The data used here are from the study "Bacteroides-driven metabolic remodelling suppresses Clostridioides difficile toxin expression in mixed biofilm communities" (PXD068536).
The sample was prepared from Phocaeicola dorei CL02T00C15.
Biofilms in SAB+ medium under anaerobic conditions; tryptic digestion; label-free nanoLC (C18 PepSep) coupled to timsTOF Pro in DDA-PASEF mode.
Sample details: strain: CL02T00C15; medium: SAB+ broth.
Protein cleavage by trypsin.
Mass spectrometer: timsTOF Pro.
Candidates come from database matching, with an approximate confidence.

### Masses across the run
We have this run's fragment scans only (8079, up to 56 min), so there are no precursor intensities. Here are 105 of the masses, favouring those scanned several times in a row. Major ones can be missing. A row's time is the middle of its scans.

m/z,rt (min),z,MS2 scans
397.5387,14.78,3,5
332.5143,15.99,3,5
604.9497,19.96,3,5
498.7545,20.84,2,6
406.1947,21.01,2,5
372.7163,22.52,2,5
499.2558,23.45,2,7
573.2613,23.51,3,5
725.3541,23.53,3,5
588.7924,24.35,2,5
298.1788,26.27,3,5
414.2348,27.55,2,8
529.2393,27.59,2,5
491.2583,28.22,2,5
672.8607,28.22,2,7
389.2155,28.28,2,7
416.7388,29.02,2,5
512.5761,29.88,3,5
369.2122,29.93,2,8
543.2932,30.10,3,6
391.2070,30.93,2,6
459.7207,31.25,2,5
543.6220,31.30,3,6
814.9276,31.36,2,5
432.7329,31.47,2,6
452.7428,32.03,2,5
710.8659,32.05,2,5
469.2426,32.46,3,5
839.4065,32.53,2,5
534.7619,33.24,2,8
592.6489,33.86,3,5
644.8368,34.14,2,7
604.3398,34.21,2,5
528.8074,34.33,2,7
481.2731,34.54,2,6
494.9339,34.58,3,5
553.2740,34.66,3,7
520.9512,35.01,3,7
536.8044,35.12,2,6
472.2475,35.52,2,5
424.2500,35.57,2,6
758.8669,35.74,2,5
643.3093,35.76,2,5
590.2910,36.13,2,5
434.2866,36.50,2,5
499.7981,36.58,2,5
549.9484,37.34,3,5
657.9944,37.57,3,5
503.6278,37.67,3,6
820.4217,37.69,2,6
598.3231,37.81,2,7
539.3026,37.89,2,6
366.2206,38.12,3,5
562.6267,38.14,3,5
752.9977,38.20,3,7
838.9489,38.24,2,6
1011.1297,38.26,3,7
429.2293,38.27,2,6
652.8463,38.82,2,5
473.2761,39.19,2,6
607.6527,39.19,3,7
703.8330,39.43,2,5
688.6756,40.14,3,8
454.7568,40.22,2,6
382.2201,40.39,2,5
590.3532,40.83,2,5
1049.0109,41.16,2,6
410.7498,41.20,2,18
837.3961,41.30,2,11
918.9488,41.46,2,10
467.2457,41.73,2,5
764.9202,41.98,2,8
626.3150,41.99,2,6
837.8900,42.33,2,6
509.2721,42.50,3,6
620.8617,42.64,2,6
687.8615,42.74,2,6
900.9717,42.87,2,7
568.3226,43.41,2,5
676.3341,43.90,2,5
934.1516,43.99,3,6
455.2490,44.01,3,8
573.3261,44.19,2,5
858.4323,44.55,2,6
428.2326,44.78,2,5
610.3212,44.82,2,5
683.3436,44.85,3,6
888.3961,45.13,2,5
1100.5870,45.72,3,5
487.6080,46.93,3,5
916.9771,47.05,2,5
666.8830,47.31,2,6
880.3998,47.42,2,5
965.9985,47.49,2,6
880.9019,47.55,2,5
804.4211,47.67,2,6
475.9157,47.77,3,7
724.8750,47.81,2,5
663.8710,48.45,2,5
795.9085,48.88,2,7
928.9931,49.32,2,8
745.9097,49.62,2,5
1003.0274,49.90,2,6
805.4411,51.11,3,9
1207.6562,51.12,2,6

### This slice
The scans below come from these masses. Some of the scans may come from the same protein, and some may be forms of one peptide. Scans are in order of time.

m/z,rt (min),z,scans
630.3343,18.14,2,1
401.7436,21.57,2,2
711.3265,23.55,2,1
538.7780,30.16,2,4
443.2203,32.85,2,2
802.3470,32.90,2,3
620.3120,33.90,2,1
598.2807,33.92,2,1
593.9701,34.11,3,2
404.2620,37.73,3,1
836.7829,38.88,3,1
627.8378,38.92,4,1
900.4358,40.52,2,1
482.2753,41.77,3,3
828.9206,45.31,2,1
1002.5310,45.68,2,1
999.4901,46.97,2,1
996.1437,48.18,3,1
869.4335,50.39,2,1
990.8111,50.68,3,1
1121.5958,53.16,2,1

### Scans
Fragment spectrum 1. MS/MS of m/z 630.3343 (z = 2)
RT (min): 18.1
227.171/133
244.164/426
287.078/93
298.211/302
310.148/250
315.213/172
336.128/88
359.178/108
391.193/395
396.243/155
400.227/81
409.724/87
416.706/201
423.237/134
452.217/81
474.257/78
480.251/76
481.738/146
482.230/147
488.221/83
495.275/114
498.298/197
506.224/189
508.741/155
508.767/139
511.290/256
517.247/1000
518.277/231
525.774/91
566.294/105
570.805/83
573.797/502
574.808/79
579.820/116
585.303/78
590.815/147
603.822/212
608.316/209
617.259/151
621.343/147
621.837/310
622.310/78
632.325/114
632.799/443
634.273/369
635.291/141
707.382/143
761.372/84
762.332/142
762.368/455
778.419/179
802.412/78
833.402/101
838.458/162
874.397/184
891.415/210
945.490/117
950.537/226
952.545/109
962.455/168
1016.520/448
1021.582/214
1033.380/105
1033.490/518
Leading candidate: IIAAEKQDTDR, probability 0.99
Source protein: Lipoprotein (DWW04_02480, A0A0K2HDP7)
Interpreted peaks: 298.211 is b(3), 391.193 is y(3), 481.738 is y(8)++, 498.298 is b(5), 506.224 is y(4), 508.741 is y(9)-NH3++, 517.247 is y(9)++, 573.797 is y(10)++, 617.259 is y(5)-NH3, 634.273 is y(5), 762.368 is y(6), 874.397 is y(7)-NH3, 891.415 is y(7), 962.455 is y(8), 1033.490 is y(9)

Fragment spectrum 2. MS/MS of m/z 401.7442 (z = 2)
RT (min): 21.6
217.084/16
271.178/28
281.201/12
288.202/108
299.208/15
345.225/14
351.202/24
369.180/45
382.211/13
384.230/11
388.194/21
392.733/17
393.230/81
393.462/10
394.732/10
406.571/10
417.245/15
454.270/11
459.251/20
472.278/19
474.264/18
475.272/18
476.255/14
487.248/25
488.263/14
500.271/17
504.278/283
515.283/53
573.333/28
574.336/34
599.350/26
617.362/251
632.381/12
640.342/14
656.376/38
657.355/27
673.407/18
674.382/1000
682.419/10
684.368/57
Leading candidate: KGLSELR, probability 0.99
Source protein: Elongation factor Tu (tuf, A0A076J1Z5)
Interpreted peaks: 271.178 is y(2)-NH3, 281.201 is b(3)-H2O, 288.202 is y(2), 299.208 is b(3), 392.733 is precursor-H2O++, 393.230 is precursor-NH3++, 417.245 is y(3), 487.248 is y(4)-NH3, 504.278 is y(4), 515.283 is b(5), 599.350 is y(5)-H2O, 617.362 is y(5), 656.376 is y(6)-H2O, 657.355 is y(6)-NH3, 674.382 is y(6)

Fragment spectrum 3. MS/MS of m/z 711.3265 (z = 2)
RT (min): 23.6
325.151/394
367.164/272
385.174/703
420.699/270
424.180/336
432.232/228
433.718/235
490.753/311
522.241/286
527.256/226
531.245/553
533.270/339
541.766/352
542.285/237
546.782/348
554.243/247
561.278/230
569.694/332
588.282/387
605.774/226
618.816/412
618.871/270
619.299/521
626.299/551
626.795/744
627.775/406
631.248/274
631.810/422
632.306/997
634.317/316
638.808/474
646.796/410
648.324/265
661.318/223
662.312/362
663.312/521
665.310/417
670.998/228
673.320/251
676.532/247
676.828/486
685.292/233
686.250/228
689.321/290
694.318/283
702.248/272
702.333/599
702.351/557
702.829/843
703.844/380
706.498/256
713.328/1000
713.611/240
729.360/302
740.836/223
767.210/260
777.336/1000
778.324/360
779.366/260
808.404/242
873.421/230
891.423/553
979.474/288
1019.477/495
Leading candidate: ETTAELDETEQR, probability 0.90
Source protein: DUF4249 domain-containing protein (CE91St7_10160, A0AA37KHF0)
Interpreted peaks: 385.174 is b(4)-H2O, 533.270 is y(4), 646.796 is y(11)++, 662.312 is y(5), 777.336 is y(6), 1019.477 is y(8)

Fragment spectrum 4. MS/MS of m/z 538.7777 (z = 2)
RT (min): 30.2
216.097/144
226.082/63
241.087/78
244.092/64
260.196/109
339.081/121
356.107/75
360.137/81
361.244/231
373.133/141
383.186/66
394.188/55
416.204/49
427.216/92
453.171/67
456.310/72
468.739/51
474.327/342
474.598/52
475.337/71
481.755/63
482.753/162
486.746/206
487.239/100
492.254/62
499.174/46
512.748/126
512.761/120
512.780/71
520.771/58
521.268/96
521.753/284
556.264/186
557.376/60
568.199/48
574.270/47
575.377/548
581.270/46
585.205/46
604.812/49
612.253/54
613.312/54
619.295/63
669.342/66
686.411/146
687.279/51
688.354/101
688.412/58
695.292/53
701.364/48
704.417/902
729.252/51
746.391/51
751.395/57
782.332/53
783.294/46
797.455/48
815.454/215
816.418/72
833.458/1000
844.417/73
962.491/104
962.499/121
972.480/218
Leading candidate: NEEETLTLK, probability 0.99
Source protein: Lipoprotein (DWW04_02480, A0A0K2HDP7)
Interpreted peaks: 216.097 is a(2), 226.082 is b(2)-H2O, 244.092 is b(2), 260.196 is y(2), 356.107 is b(3)-NH3, 360.137 is int(EET), 361.244 is y(3), 373.133 is b(3), 474.327 is y(4), 481.755 is y(8)++, 575.377 is y(5), 686.411 is y(6)-H2O, 704.417 is y(6), 815.454 is y(7)-H2O, 833.458 is y(7), 962.499 is y(8)

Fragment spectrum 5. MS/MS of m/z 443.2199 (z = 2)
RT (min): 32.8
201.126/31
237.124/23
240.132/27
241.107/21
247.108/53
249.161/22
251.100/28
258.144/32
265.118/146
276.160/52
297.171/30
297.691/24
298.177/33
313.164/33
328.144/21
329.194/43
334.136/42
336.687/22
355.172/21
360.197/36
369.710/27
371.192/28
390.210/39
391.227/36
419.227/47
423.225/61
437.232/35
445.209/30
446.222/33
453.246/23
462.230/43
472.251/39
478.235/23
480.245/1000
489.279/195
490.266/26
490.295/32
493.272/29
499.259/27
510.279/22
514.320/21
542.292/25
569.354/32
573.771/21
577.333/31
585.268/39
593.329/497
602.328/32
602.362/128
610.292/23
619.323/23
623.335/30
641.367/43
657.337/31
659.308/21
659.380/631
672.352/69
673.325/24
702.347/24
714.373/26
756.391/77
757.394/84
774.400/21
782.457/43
Leading candidate: EYIGFEK, probability 0.98
Source protein: Lipoprotein (DWW04_02480, A0A0K2HDP7)
Interpreted peaks: 258.144 is y(2)-H2O, 265.118 is a(2), 276.160 is y(2), 297.171 is y(5)++, 423.225 is y(3), 445.209 is b(4)-H2O, 462.230 is y(4)-H2O, 480.245 is y(4), 593.329 is y(5), 610.292 is b(5), 756.391 is y(6)

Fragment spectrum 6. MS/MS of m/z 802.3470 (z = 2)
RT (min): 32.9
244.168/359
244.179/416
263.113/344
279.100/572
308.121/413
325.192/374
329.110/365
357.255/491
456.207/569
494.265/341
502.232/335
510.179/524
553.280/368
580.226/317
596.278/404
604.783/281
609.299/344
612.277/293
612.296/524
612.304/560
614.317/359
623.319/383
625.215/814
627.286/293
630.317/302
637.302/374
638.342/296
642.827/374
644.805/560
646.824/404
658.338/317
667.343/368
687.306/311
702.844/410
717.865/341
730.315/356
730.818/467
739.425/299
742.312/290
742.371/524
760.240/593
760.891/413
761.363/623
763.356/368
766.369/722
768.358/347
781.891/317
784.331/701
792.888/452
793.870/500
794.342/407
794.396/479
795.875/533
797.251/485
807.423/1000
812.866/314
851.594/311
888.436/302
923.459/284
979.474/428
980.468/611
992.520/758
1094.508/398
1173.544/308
Leading candidate: SGYDSDGDGYTELPK, probability 0.99
Source protein: TonB-dependent receptor (E1I98_05735, A0A4R4GGS4)
Interpreted peaks: 244.168 is y(2), 308.121 is b(3), 357.255 is y(3), 510.179 is b(5), 625.215 is b(6), 730.315 is y(13)++, 730.818 is y(13)++ M+1, 797.251 is b(8), 807.423 is y(7), 979.474 is y(9), 1094.508 is y(10)

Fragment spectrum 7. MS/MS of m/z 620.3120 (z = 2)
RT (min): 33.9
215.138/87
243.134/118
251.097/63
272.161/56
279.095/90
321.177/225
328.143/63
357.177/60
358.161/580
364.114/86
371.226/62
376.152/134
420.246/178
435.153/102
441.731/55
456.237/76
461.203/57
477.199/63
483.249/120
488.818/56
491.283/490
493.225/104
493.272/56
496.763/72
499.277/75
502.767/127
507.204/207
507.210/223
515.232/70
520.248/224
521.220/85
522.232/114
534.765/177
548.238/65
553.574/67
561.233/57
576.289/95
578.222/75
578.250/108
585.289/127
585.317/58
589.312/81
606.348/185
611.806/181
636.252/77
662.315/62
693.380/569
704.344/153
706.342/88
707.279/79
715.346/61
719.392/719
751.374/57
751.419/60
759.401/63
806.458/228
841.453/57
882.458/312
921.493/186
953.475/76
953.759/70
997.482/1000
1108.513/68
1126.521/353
Leading candidate: IEDYVEAVSSK, probability 0.99
Source protein: ROK family protein (FSA04_03195, A0A5C6LDK4)
Interpreted peaks: 215.138 is a(2), 243.134 is b(2), 279.095 is int(DY), 321.177 is y(3), 358.161 is b(3), 420.246 is y(4), 441.731 is y(8)++, 491.283 is y(5), 507.210 is int(EDYV), 521.220 is b(4), 719.392 is y(7), 882.458 is y(8), 997.482 is y(9), 1108.513 is y(10)-H2O, 1126.521 is y(10)

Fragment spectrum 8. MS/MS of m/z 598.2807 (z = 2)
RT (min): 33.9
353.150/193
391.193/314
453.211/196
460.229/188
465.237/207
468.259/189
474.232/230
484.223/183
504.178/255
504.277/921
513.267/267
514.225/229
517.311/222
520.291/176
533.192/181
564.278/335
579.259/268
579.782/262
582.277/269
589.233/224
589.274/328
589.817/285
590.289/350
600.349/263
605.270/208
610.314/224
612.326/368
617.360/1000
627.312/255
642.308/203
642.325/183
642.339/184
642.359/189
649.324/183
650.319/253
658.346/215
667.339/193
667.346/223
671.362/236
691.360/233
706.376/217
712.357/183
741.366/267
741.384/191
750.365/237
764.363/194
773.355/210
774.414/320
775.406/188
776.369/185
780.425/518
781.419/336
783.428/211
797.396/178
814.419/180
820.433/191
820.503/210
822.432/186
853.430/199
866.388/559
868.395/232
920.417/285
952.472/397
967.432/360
Leading candidate: not identified

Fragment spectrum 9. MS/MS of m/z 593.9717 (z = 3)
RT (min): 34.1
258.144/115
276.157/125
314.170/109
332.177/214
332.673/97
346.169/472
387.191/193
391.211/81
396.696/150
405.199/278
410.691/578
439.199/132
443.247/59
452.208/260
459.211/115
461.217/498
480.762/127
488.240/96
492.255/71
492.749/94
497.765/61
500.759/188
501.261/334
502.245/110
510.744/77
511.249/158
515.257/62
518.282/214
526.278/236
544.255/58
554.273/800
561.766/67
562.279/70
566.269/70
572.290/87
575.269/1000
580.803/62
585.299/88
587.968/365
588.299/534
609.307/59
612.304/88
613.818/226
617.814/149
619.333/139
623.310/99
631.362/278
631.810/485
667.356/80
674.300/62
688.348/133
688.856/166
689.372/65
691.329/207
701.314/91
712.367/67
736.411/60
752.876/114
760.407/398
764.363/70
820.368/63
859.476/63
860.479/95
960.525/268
Leading candidate: RAYYHETVEILEEK, probability 0.99
Source protein: Triosephosphate isomerase (tpiA, A0A5M5ZUY7)
Interpreted peaks: 258.144 is y(2)-H2O, 276.157 is y(2), 346.169 is b(5)++, 387.191 is y(3)-H2O, 391.211 is b(3), 405.199 is y(3), 410.691 is b(6)++, 443.247 is int(TVEI), 452.208 is b(7)-H2O++, 459.211 is int(ETVE), 461.217 is b(7)++, 480.762 is y(8)++, 501.261 is y(4)-NH3, 510.744 is b(8)++, 518.282 is y(4), 526.278 is a(4), 554.273 is b(4), 566.269 is b(9)-H2O++, 575.269 is b(9)++, 587.968 is precursor-H2O+++, 588.299 is precursor-NH3+++, 613.818 is y(10)++, 631.362 is y(5), 631.810 is b(10)++, 674.300 is b(5)-NH3, 688.348 is b(11)++, 688.856 is b(11)++ M+1, 691.329 is b(5), 752.876 is b(12)++, 760.407 is y(6), 820.368 is b(6), 859.476 is y(7), 960.525 is y(8)

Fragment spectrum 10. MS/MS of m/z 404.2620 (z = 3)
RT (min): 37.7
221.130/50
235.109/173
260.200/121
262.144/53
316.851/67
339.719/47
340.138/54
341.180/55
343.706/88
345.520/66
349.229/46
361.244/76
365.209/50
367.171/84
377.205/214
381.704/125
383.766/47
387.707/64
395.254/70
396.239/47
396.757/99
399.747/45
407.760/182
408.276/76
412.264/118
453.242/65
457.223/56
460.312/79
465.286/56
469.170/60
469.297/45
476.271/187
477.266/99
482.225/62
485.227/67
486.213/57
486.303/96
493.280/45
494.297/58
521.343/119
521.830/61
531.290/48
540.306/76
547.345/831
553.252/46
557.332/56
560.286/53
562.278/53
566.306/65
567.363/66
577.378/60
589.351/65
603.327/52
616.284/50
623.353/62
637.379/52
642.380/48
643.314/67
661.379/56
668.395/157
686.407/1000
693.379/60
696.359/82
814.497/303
Leading candidate: GIIIKPLVTEK, probability 0.99
Source protein: Large ribosomal subunit protein uL23 (rplW, A0A076IUG7)
Interpreted peaks: 343.706 is y(6)++, 377.205 is y(3), 407.760 is y(7)++, 476.271 is y(4), 577.378 is y(10)++, 589.351 is y(5), 668.395 is y(6)-H2O, 686.407 is y(6), 814.497 is y(7)

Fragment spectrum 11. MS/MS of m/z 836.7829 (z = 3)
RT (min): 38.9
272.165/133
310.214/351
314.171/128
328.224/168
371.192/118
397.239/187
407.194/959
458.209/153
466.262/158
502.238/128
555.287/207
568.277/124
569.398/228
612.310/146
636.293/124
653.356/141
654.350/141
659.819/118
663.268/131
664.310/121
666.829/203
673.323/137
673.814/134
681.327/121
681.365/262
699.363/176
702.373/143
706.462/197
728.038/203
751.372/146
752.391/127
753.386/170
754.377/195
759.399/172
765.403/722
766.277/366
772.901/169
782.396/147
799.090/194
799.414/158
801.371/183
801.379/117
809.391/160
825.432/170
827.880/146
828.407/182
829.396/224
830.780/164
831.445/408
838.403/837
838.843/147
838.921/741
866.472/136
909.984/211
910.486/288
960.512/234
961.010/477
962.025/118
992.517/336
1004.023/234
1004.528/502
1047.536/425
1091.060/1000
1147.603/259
Leading candidate: LTISSSTSNNSFHIQNAHPVILK, probability 0.90
Source protein: Lipoprotein (DWW04_02480, A0A0K2HDP7)
Interpreted peaks: 310.214 is b(3)-H2O, 328.224 is b(3), 397.239 is b(4)-H2O, 569.398 is y(5), 706.462 is y(6), 759.399 is b(8)-H2O, 765.403 is y(21)+++, 799.090 is y(22)+++, 809.391 is b(15)++, 830.780 is precursor-H2O+++, 866.472 is y(15)++, 909.984 is y(16)++, 910.486 is y(16)++ M+1, 960.512 is y(17)++, 961.010 is y(17)++ M+1, 1004.023 is y(18)++, 1004.528 is y(18)++ M+1, 1047.536 is y(19)++, 1091.060 is y(20)++, 1147.603 is y(21)++

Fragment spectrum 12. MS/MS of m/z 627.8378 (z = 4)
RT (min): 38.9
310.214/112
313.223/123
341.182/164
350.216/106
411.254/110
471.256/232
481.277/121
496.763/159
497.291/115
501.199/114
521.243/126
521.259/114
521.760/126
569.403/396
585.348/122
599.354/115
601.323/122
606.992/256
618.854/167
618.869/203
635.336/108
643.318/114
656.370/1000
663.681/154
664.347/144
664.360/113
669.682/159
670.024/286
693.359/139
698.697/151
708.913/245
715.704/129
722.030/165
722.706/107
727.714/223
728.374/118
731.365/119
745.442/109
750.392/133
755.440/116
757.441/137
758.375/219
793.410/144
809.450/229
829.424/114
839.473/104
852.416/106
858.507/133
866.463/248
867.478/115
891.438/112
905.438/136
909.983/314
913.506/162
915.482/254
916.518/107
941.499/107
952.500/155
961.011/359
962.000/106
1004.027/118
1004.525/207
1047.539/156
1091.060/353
The same neutral mass as scan 11, at another charge and at about the same time. The peaks in common include that scan's y(5), y(15)++, y(16)++, y(18)++, y(19)++ and y(20)++.
Leading candidate: LTISSSTSNNSFHIQNAHPVILK, probability 0.90
Source protein: Lipoprotein (DWW04_02480, A0A0K2HDP7)
Interpreted peaks: 310.214 is b(3)-H2O, 569.403 is y(5), 606.992 is y(16)+++, 669.682 is y(18)+++, 698.697 is y(19)+++, 708.913 is y(12)++, 727.714 is y(20)+++, 750.392 is b(21)+++, 809.450 is y(14)++, 866.463 is y(15)++, 891.438 is b(9), 909.983 is y(16)++, 1004.027 is y(18)++, 1004.525 is y(18)++ M+1, 1047.539 is y(19)++, 1091.060 is y(20)++

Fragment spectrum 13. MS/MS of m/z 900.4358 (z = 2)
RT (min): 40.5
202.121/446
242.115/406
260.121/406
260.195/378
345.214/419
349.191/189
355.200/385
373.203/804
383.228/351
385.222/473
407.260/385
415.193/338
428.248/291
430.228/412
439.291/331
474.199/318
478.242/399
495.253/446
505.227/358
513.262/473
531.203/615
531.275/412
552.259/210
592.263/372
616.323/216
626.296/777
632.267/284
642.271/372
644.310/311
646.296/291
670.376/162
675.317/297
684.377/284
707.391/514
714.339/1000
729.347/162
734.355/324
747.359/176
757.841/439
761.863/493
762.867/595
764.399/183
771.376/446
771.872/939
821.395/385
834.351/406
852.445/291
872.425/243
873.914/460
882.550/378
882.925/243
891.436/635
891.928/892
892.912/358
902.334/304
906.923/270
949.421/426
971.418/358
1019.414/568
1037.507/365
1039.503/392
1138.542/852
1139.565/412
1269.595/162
Leading candidate: GTTIGTMTDASGHYFLK, probability 0.99
Source protein: TonB-dependent receptor (E1I98_05735, A0A4R4GGS4)
Interpreted peaks: 242.115 is b(3)-H2O, 260.121 is b(3), 260.195 is y(2), 355.200 is b(4)-H2O, 373.203 is b(4), 407.260 is y(3), 430.228 is b(5), 513.262 is b(6)-H2O, 531.275 is b(6), 626.296 is y(11)-H2O++, 644.310 is b(7)-H2O, 707.391 is y(5), 714.339 is y(13)++, 761.863 is y(14)-H2O++, 764.399 is y(6), 821.395 is y(15)++, 891.436 is precursor-H2O++, 891.928 is precursor-NH3++, 949.421 is b(10), 1037.507 is y(9), 1138.542 is y(10), 1269.595 is y(11)

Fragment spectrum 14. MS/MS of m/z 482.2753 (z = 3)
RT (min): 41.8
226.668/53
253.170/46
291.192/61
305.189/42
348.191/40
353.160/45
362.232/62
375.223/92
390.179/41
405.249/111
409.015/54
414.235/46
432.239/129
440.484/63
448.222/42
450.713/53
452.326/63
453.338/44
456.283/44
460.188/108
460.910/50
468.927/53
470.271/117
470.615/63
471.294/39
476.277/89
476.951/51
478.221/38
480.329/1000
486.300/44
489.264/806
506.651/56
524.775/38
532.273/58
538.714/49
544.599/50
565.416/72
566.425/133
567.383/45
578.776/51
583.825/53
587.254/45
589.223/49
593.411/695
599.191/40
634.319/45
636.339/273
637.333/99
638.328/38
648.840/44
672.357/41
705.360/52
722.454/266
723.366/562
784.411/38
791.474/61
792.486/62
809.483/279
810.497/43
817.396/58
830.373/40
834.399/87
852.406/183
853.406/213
Leading candidate: LRPLIESFGGVEK, probability 0.99
Source protein: ROK family protein (FSA04_03195, A0A5C6LDK4)
Interpreted peaks: 375.223 is y(3), 405.249 is b(7)++, 414.235 is y(4)-H2O, 432.239 is y(4), 470.271 is b(8)-NH3++, 476.277 is precursor-H2O+++, 480.329 is b(4), 489.264 is y(5), 565.416 is a(5), 593.411 is b(5), 636.339 is y(6), 705.360 is y(7)-H2O, 722.454 is b(6), 723.366 is y(7), 791.474 is b(7)-H2O, 809.483 is b(7), 834.399 is y(8)-H2O, 852.406 is y(8)

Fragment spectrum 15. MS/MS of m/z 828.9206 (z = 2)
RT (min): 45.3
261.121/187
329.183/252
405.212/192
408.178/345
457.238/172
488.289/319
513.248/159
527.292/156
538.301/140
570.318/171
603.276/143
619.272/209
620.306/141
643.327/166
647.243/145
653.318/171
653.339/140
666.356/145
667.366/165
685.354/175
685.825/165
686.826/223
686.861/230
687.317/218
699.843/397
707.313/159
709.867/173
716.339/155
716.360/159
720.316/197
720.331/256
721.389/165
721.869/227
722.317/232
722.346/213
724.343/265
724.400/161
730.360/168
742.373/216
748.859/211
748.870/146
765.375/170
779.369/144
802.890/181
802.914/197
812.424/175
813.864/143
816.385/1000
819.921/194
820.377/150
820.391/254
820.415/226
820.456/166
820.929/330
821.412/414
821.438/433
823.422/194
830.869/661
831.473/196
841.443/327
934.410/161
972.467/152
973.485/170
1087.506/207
Leading candidate: GSALGALN(deam)GVPQWEEK, probability 0.55
Source protein: Elongation factor Tu (tuf, A0A076J1Z5), if the peptide is right
Interpreted peaks: 329.183 is b(4), 457.238 is b(6), 570.318 is b(7), 685.354 is b(8), 742.373 is b(9), 816.385 is y(6), 819.921 is precursor-H2O++, 820.391 is precursor-NH3++, 823.422 is b(10)-H2O, 841.443 is b(10), 972.467 is y(8), 1087.506 is y(9)

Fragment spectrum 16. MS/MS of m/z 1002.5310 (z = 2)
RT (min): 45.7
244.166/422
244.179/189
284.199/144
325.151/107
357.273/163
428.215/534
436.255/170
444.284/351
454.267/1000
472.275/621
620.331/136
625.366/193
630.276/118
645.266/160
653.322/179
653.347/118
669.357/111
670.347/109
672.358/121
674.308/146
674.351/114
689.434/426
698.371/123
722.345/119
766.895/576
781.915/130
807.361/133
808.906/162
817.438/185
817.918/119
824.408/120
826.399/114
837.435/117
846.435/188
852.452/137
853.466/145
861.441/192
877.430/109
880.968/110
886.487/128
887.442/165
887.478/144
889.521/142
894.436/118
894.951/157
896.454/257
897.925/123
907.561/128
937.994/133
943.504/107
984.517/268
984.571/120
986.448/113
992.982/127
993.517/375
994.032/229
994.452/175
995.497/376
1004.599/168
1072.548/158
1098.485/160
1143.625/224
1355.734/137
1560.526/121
Leading candidate: IVASTPEYGTVTAEDIIPK, probability 0.90
Source protein: DUF4249 domain-containing protein (CE91St7_10160, A0AA37KHF0)
Interpreted peaks: 244.166 is y(2), 284.199 is b(3), 444.284 is a(5), 454.267 is b(5)-H2O, 472.275 is b(5), 698.371 is b(7), 766.895 is y(14)++, 808.906 is y(15)-NH3++, 861.441 is b(8), 886.487 is y(8), 887.442 is y(17)-H2O++, 896.454 is y(17)++, 993.517 is precursor-H2O++, 1143.625 is y(11)

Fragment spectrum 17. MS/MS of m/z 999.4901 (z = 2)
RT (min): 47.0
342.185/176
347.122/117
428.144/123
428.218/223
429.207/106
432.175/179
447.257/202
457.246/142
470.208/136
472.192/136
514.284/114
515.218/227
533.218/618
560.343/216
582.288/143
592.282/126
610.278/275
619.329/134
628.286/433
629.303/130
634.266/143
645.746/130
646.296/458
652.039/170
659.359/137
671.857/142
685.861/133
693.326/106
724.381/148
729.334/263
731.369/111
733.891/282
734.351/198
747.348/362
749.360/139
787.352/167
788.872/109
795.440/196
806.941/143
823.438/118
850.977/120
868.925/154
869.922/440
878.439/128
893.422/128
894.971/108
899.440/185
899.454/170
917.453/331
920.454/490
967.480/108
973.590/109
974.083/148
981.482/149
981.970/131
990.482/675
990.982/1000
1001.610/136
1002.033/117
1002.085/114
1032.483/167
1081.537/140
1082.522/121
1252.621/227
Leading candidate: GTTN(deam)GTITGLDGDFSLSNVK, probability 0.50 / GTTN(deam)GTITGIDGDFSLSNVK, probability 0.50
Source protein: SusC/RagA family TonB-linked outer membrane protein (FSA04_13465, A0A5C6L3M5)
Interpreted peaks for the leading candidate: 432.175 is b(5), 447.257 is y(4), 515.218 is b(6)-H2O, 533.218 is b(6), 560.343 is y(5), 628.286 is b(7)-H2O, 646.296 is b(7), 724.381 is y(14)-H2O++, 729.334 is b(8)-H2O, 747.348 is b(8), 787.352 is b(9)-NH3, 869.922 is y(17)++, 899.454 is b(10)-H2O, 917.453 is b(10), 920.454 is y(18)++, 990.482 is precursor-H2O++, 990.982 is precursor-NH3++, 1032.483 is b(11), 1081.537 is y(10)

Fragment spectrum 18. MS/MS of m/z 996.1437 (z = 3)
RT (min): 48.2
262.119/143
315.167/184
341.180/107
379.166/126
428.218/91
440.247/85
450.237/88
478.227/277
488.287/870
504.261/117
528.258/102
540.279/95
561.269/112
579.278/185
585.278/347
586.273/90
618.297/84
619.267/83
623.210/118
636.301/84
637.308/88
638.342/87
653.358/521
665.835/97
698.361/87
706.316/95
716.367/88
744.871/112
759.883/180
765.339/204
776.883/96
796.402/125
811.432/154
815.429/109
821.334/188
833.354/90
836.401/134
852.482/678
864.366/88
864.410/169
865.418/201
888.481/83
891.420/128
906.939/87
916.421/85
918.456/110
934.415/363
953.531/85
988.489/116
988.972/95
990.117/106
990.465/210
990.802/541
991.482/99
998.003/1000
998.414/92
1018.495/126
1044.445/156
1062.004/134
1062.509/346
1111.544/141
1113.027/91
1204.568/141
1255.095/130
Leading candidate: VSGAYTGEVSAEM(ox)VASTGAEYVILGHSER, probability 0.99
Source protein: Triosephosphate isomerase (tpiA, A0A5M5ZUY7)
Interpreted peaks: 315.167 is b(4), 450.237 is a(5), 478.227 is b(5), 528.258 is y(4), 561.269 is b(6)-H2O, 579.278 is b(6), 585.278 is y(5), 618.297 is b(7)-H2O, 636.301 is b(7), 665.835 is y(12)++, 698.361 is y(6), 716.367 is y(13)++, 759.883 is y(14)++, 765.339 is b(8), 811.432 is y(7), 864.410 is b(9), 918.456 is y(17)++, 990.465 is precursor-NH3+++, 990.802 is precursor-NH3+++ M+1, 1018.495 is y(19)++, 1062.004 is y(20)++, 1111.544 is y(21)++, 1204.568 is y(23)++, 1255.095 is y(24)++

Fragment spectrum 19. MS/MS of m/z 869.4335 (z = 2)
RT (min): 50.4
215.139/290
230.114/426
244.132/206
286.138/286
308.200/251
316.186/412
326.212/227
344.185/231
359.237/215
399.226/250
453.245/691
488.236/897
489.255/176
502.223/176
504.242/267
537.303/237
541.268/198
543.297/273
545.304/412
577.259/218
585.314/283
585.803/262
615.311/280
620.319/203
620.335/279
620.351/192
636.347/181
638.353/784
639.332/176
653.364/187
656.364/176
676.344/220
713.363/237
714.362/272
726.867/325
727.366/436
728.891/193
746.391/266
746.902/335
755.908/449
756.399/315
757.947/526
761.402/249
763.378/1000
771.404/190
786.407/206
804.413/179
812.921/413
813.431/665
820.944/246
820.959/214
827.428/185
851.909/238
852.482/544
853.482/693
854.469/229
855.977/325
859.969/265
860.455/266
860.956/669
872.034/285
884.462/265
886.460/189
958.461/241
Leading candidate: EGVLSFNDISMGEIAR, probability 0.90
Source protein: DUF4974 domain-containing protein (GKD17_16465, A0A858XQ32)
Interpreted peaks: 286.138 is b(3), 359.237 is y(3), 399.226 is b(4), 545.304 is y(5), 615.311 is b(6)-H2O, 676.344 is y(6), 726.867 is y(13)++, 727.366 is y(13)++ M+1, 763.378 is y(7), 958.461 is b(9)-NH3

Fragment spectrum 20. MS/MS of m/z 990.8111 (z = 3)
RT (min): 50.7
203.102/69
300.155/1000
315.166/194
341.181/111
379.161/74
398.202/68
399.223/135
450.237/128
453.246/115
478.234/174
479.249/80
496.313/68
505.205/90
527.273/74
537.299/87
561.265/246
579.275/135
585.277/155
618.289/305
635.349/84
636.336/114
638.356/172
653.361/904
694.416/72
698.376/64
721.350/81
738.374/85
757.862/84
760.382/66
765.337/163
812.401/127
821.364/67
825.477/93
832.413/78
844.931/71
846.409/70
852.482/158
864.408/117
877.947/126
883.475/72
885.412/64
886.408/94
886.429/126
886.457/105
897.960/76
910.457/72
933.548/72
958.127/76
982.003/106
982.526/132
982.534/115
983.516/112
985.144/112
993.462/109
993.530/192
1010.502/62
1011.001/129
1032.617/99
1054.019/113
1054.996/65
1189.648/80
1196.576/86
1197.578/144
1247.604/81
Compared with scan 18, the neutral mass is about 16.00 Da lighter. Shared peaks include that scan's b(4), b(5), b(6), b(8), b(9) and y(5). Moved by the same mass, divided by the ion's charge: scan 18's y(17)++ to 910.457, y(19)++ to 1010.502, y(20)++ to 1054.019, y(23)++ to 1196.576.
Leading candidate: VSGAYTGEVSAEMVASTGAEYVILGHSER, probability 0.90
Source protein: Triosephosphate isomerase (tpiA, A0A5M5ZUY7)
Interpreted peaks: 315.166 is b(4), 379.161 is int(SGAY), 450.237 is a(5), 478.234 is b(5), 537.299 is y(9)++, 561.265 is b(6)-H2O, 579.275 is b(6), 585.277 is y(5), 618.289 is b(7)-H2O, 765.337 is b(8), 844.931 is y(16)++, 846.409 is b(9)-H2O, 864.408 is b(9), 910.457 is y(17)++, 985.144 is precursor-NH3+++, 1010.502 is y(19)++, 1011.001 is y(19)++ M+1, 1054.019 is y(20)++, 1196.576 is y(23)++

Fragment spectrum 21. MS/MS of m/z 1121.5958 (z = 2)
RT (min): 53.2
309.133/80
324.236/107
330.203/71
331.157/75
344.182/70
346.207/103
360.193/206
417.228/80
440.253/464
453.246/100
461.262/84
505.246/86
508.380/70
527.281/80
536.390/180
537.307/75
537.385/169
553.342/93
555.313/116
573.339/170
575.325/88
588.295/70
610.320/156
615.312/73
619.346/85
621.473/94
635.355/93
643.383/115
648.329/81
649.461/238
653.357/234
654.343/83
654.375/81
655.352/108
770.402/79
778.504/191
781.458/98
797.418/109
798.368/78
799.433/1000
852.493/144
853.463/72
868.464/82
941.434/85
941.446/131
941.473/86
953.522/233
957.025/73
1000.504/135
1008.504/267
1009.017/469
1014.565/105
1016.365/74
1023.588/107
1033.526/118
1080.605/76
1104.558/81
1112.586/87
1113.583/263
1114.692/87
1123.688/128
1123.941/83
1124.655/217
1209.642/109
Leading candidate: LLPVLIENMGEAYPELNAQK, probability 0.99
Source protein: Alanine--tRNA ligase (alaS, A0A5C6L766)
Interpreted peaks: 346.207 is y(3), 573.339 is y(5), 649.461 is b(6), 778.504 is b(7), 799.433 is y(7), 1008.504 is y(18)++, 1023.588 is b(9), 1033.526 is y(9), 1080.605 is b(10), 1112.586 is precursor-H2O++, 1209.642 is b(11)

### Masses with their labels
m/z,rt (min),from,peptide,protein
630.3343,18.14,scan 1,IIAAEKQDTDR,Lipoprotein (A0A0K2HDP7)
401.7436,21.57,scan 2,KGLSELR,tuf
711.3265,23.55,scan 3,ETTAELDETEQR,DUF4249 domain-containing protein (A0AA37KHF0)
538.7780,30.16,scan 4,NEEETLTLK,Lipoprotein (A0A0K2HDP7)
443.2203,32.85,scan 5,EYIGFEK,Lipoprotein (A0A0K2HDP7)
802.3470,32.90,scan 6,SGYDSDGDGYTELPK,TonB-dependent receptor (A0A4R4GGS4)
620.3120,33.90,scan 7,IEDYVEAVSSK,ROK family protein (A0A5C6LDK4)
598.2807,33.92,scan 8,not assigned,-
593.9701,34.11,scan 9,RAYYHETVEILEEK,tpiA
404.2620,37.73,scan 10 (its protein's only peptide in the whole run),GIIIKPLVTEK,rplW (rests on one peptide)
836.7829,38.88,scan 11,LTISSSTSNNSFHIQNAHPVILK,Lipoprotein (A0A0K2HDP7)
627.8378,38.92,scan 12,LTISSSTSNNSFHIQNAHPVILK,Lipoprotein (A0A0K2HDP7)
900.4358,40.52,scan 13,GTTIGTMTDASGHYFLK,TonB-dependent receptor (A0A4R4GGS4)
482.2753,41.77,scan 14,LRPLIESFGGVEK,ROK family protein (A0A5C6LDK4)
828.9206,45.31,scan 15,GSALGALN(deam)GVPQWEEK (uncertain),"tuf, if the peptide is right"
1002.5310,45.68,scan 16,IVASTPEYGTVTAEDIIPK,DUF4249 domain-containing protein (A0AA37KHF0)
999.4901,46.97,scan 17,GTTN(deam)GTITGLDGDFSLSNVK (I or L uncertain),SusC/RagA family TonB-linked outer membrane protein (A0A5C6L3M5)
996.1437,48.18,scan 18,VSGAYTGEVSAEM(ox)VASTGAEYVILGHSER,tpiA
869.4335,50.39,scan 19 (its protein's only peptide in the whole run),EGVLSFNDISMGEIAR,DUF4974 domain-containing protein (A0A858XQ32) (rests on one peptide)
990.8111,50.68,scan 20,VSGAYTGEVSAEMVASTGAEYVILGHSER,tpiA
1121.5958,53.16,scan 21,LLPVLIENMGEAYPELNAQK,alaS

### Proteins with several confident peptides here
- Scans 1, 4, 5, 11 and 12: 4 peptides of Lipoprotein (DWW04_02480, A0A0K2HDP7). These scans cover residues 29-35, 46-65 and 67-89 of its 135 residues.
- Scans 3 and 16: 2 peptides of DUF4249 domain-containing protein (CE91St7_10160, A0AA37KHF0). These scans cover residues 114-132 and 242-253 of its 323 residues.
- Scans 6 and 13: 2 peptides of TonB-dependent receptor (E1I98_05735, A0A4R4GGS4). These scans cover residues 55-71 and 292-306 of its 767 residues.
- Scans 7 and 14: 2 peptides of ROK family protein (FSA04_03195, A0A5C6LDK4). These scans cover residues 45-68 of its 323 residues.
- Scans 9, 18 and 20: 2 peptides of Triosephosphate isomerase (tpiA, A0A5M5ZUY7). These scans cover residues 71-113 of its 251 residues.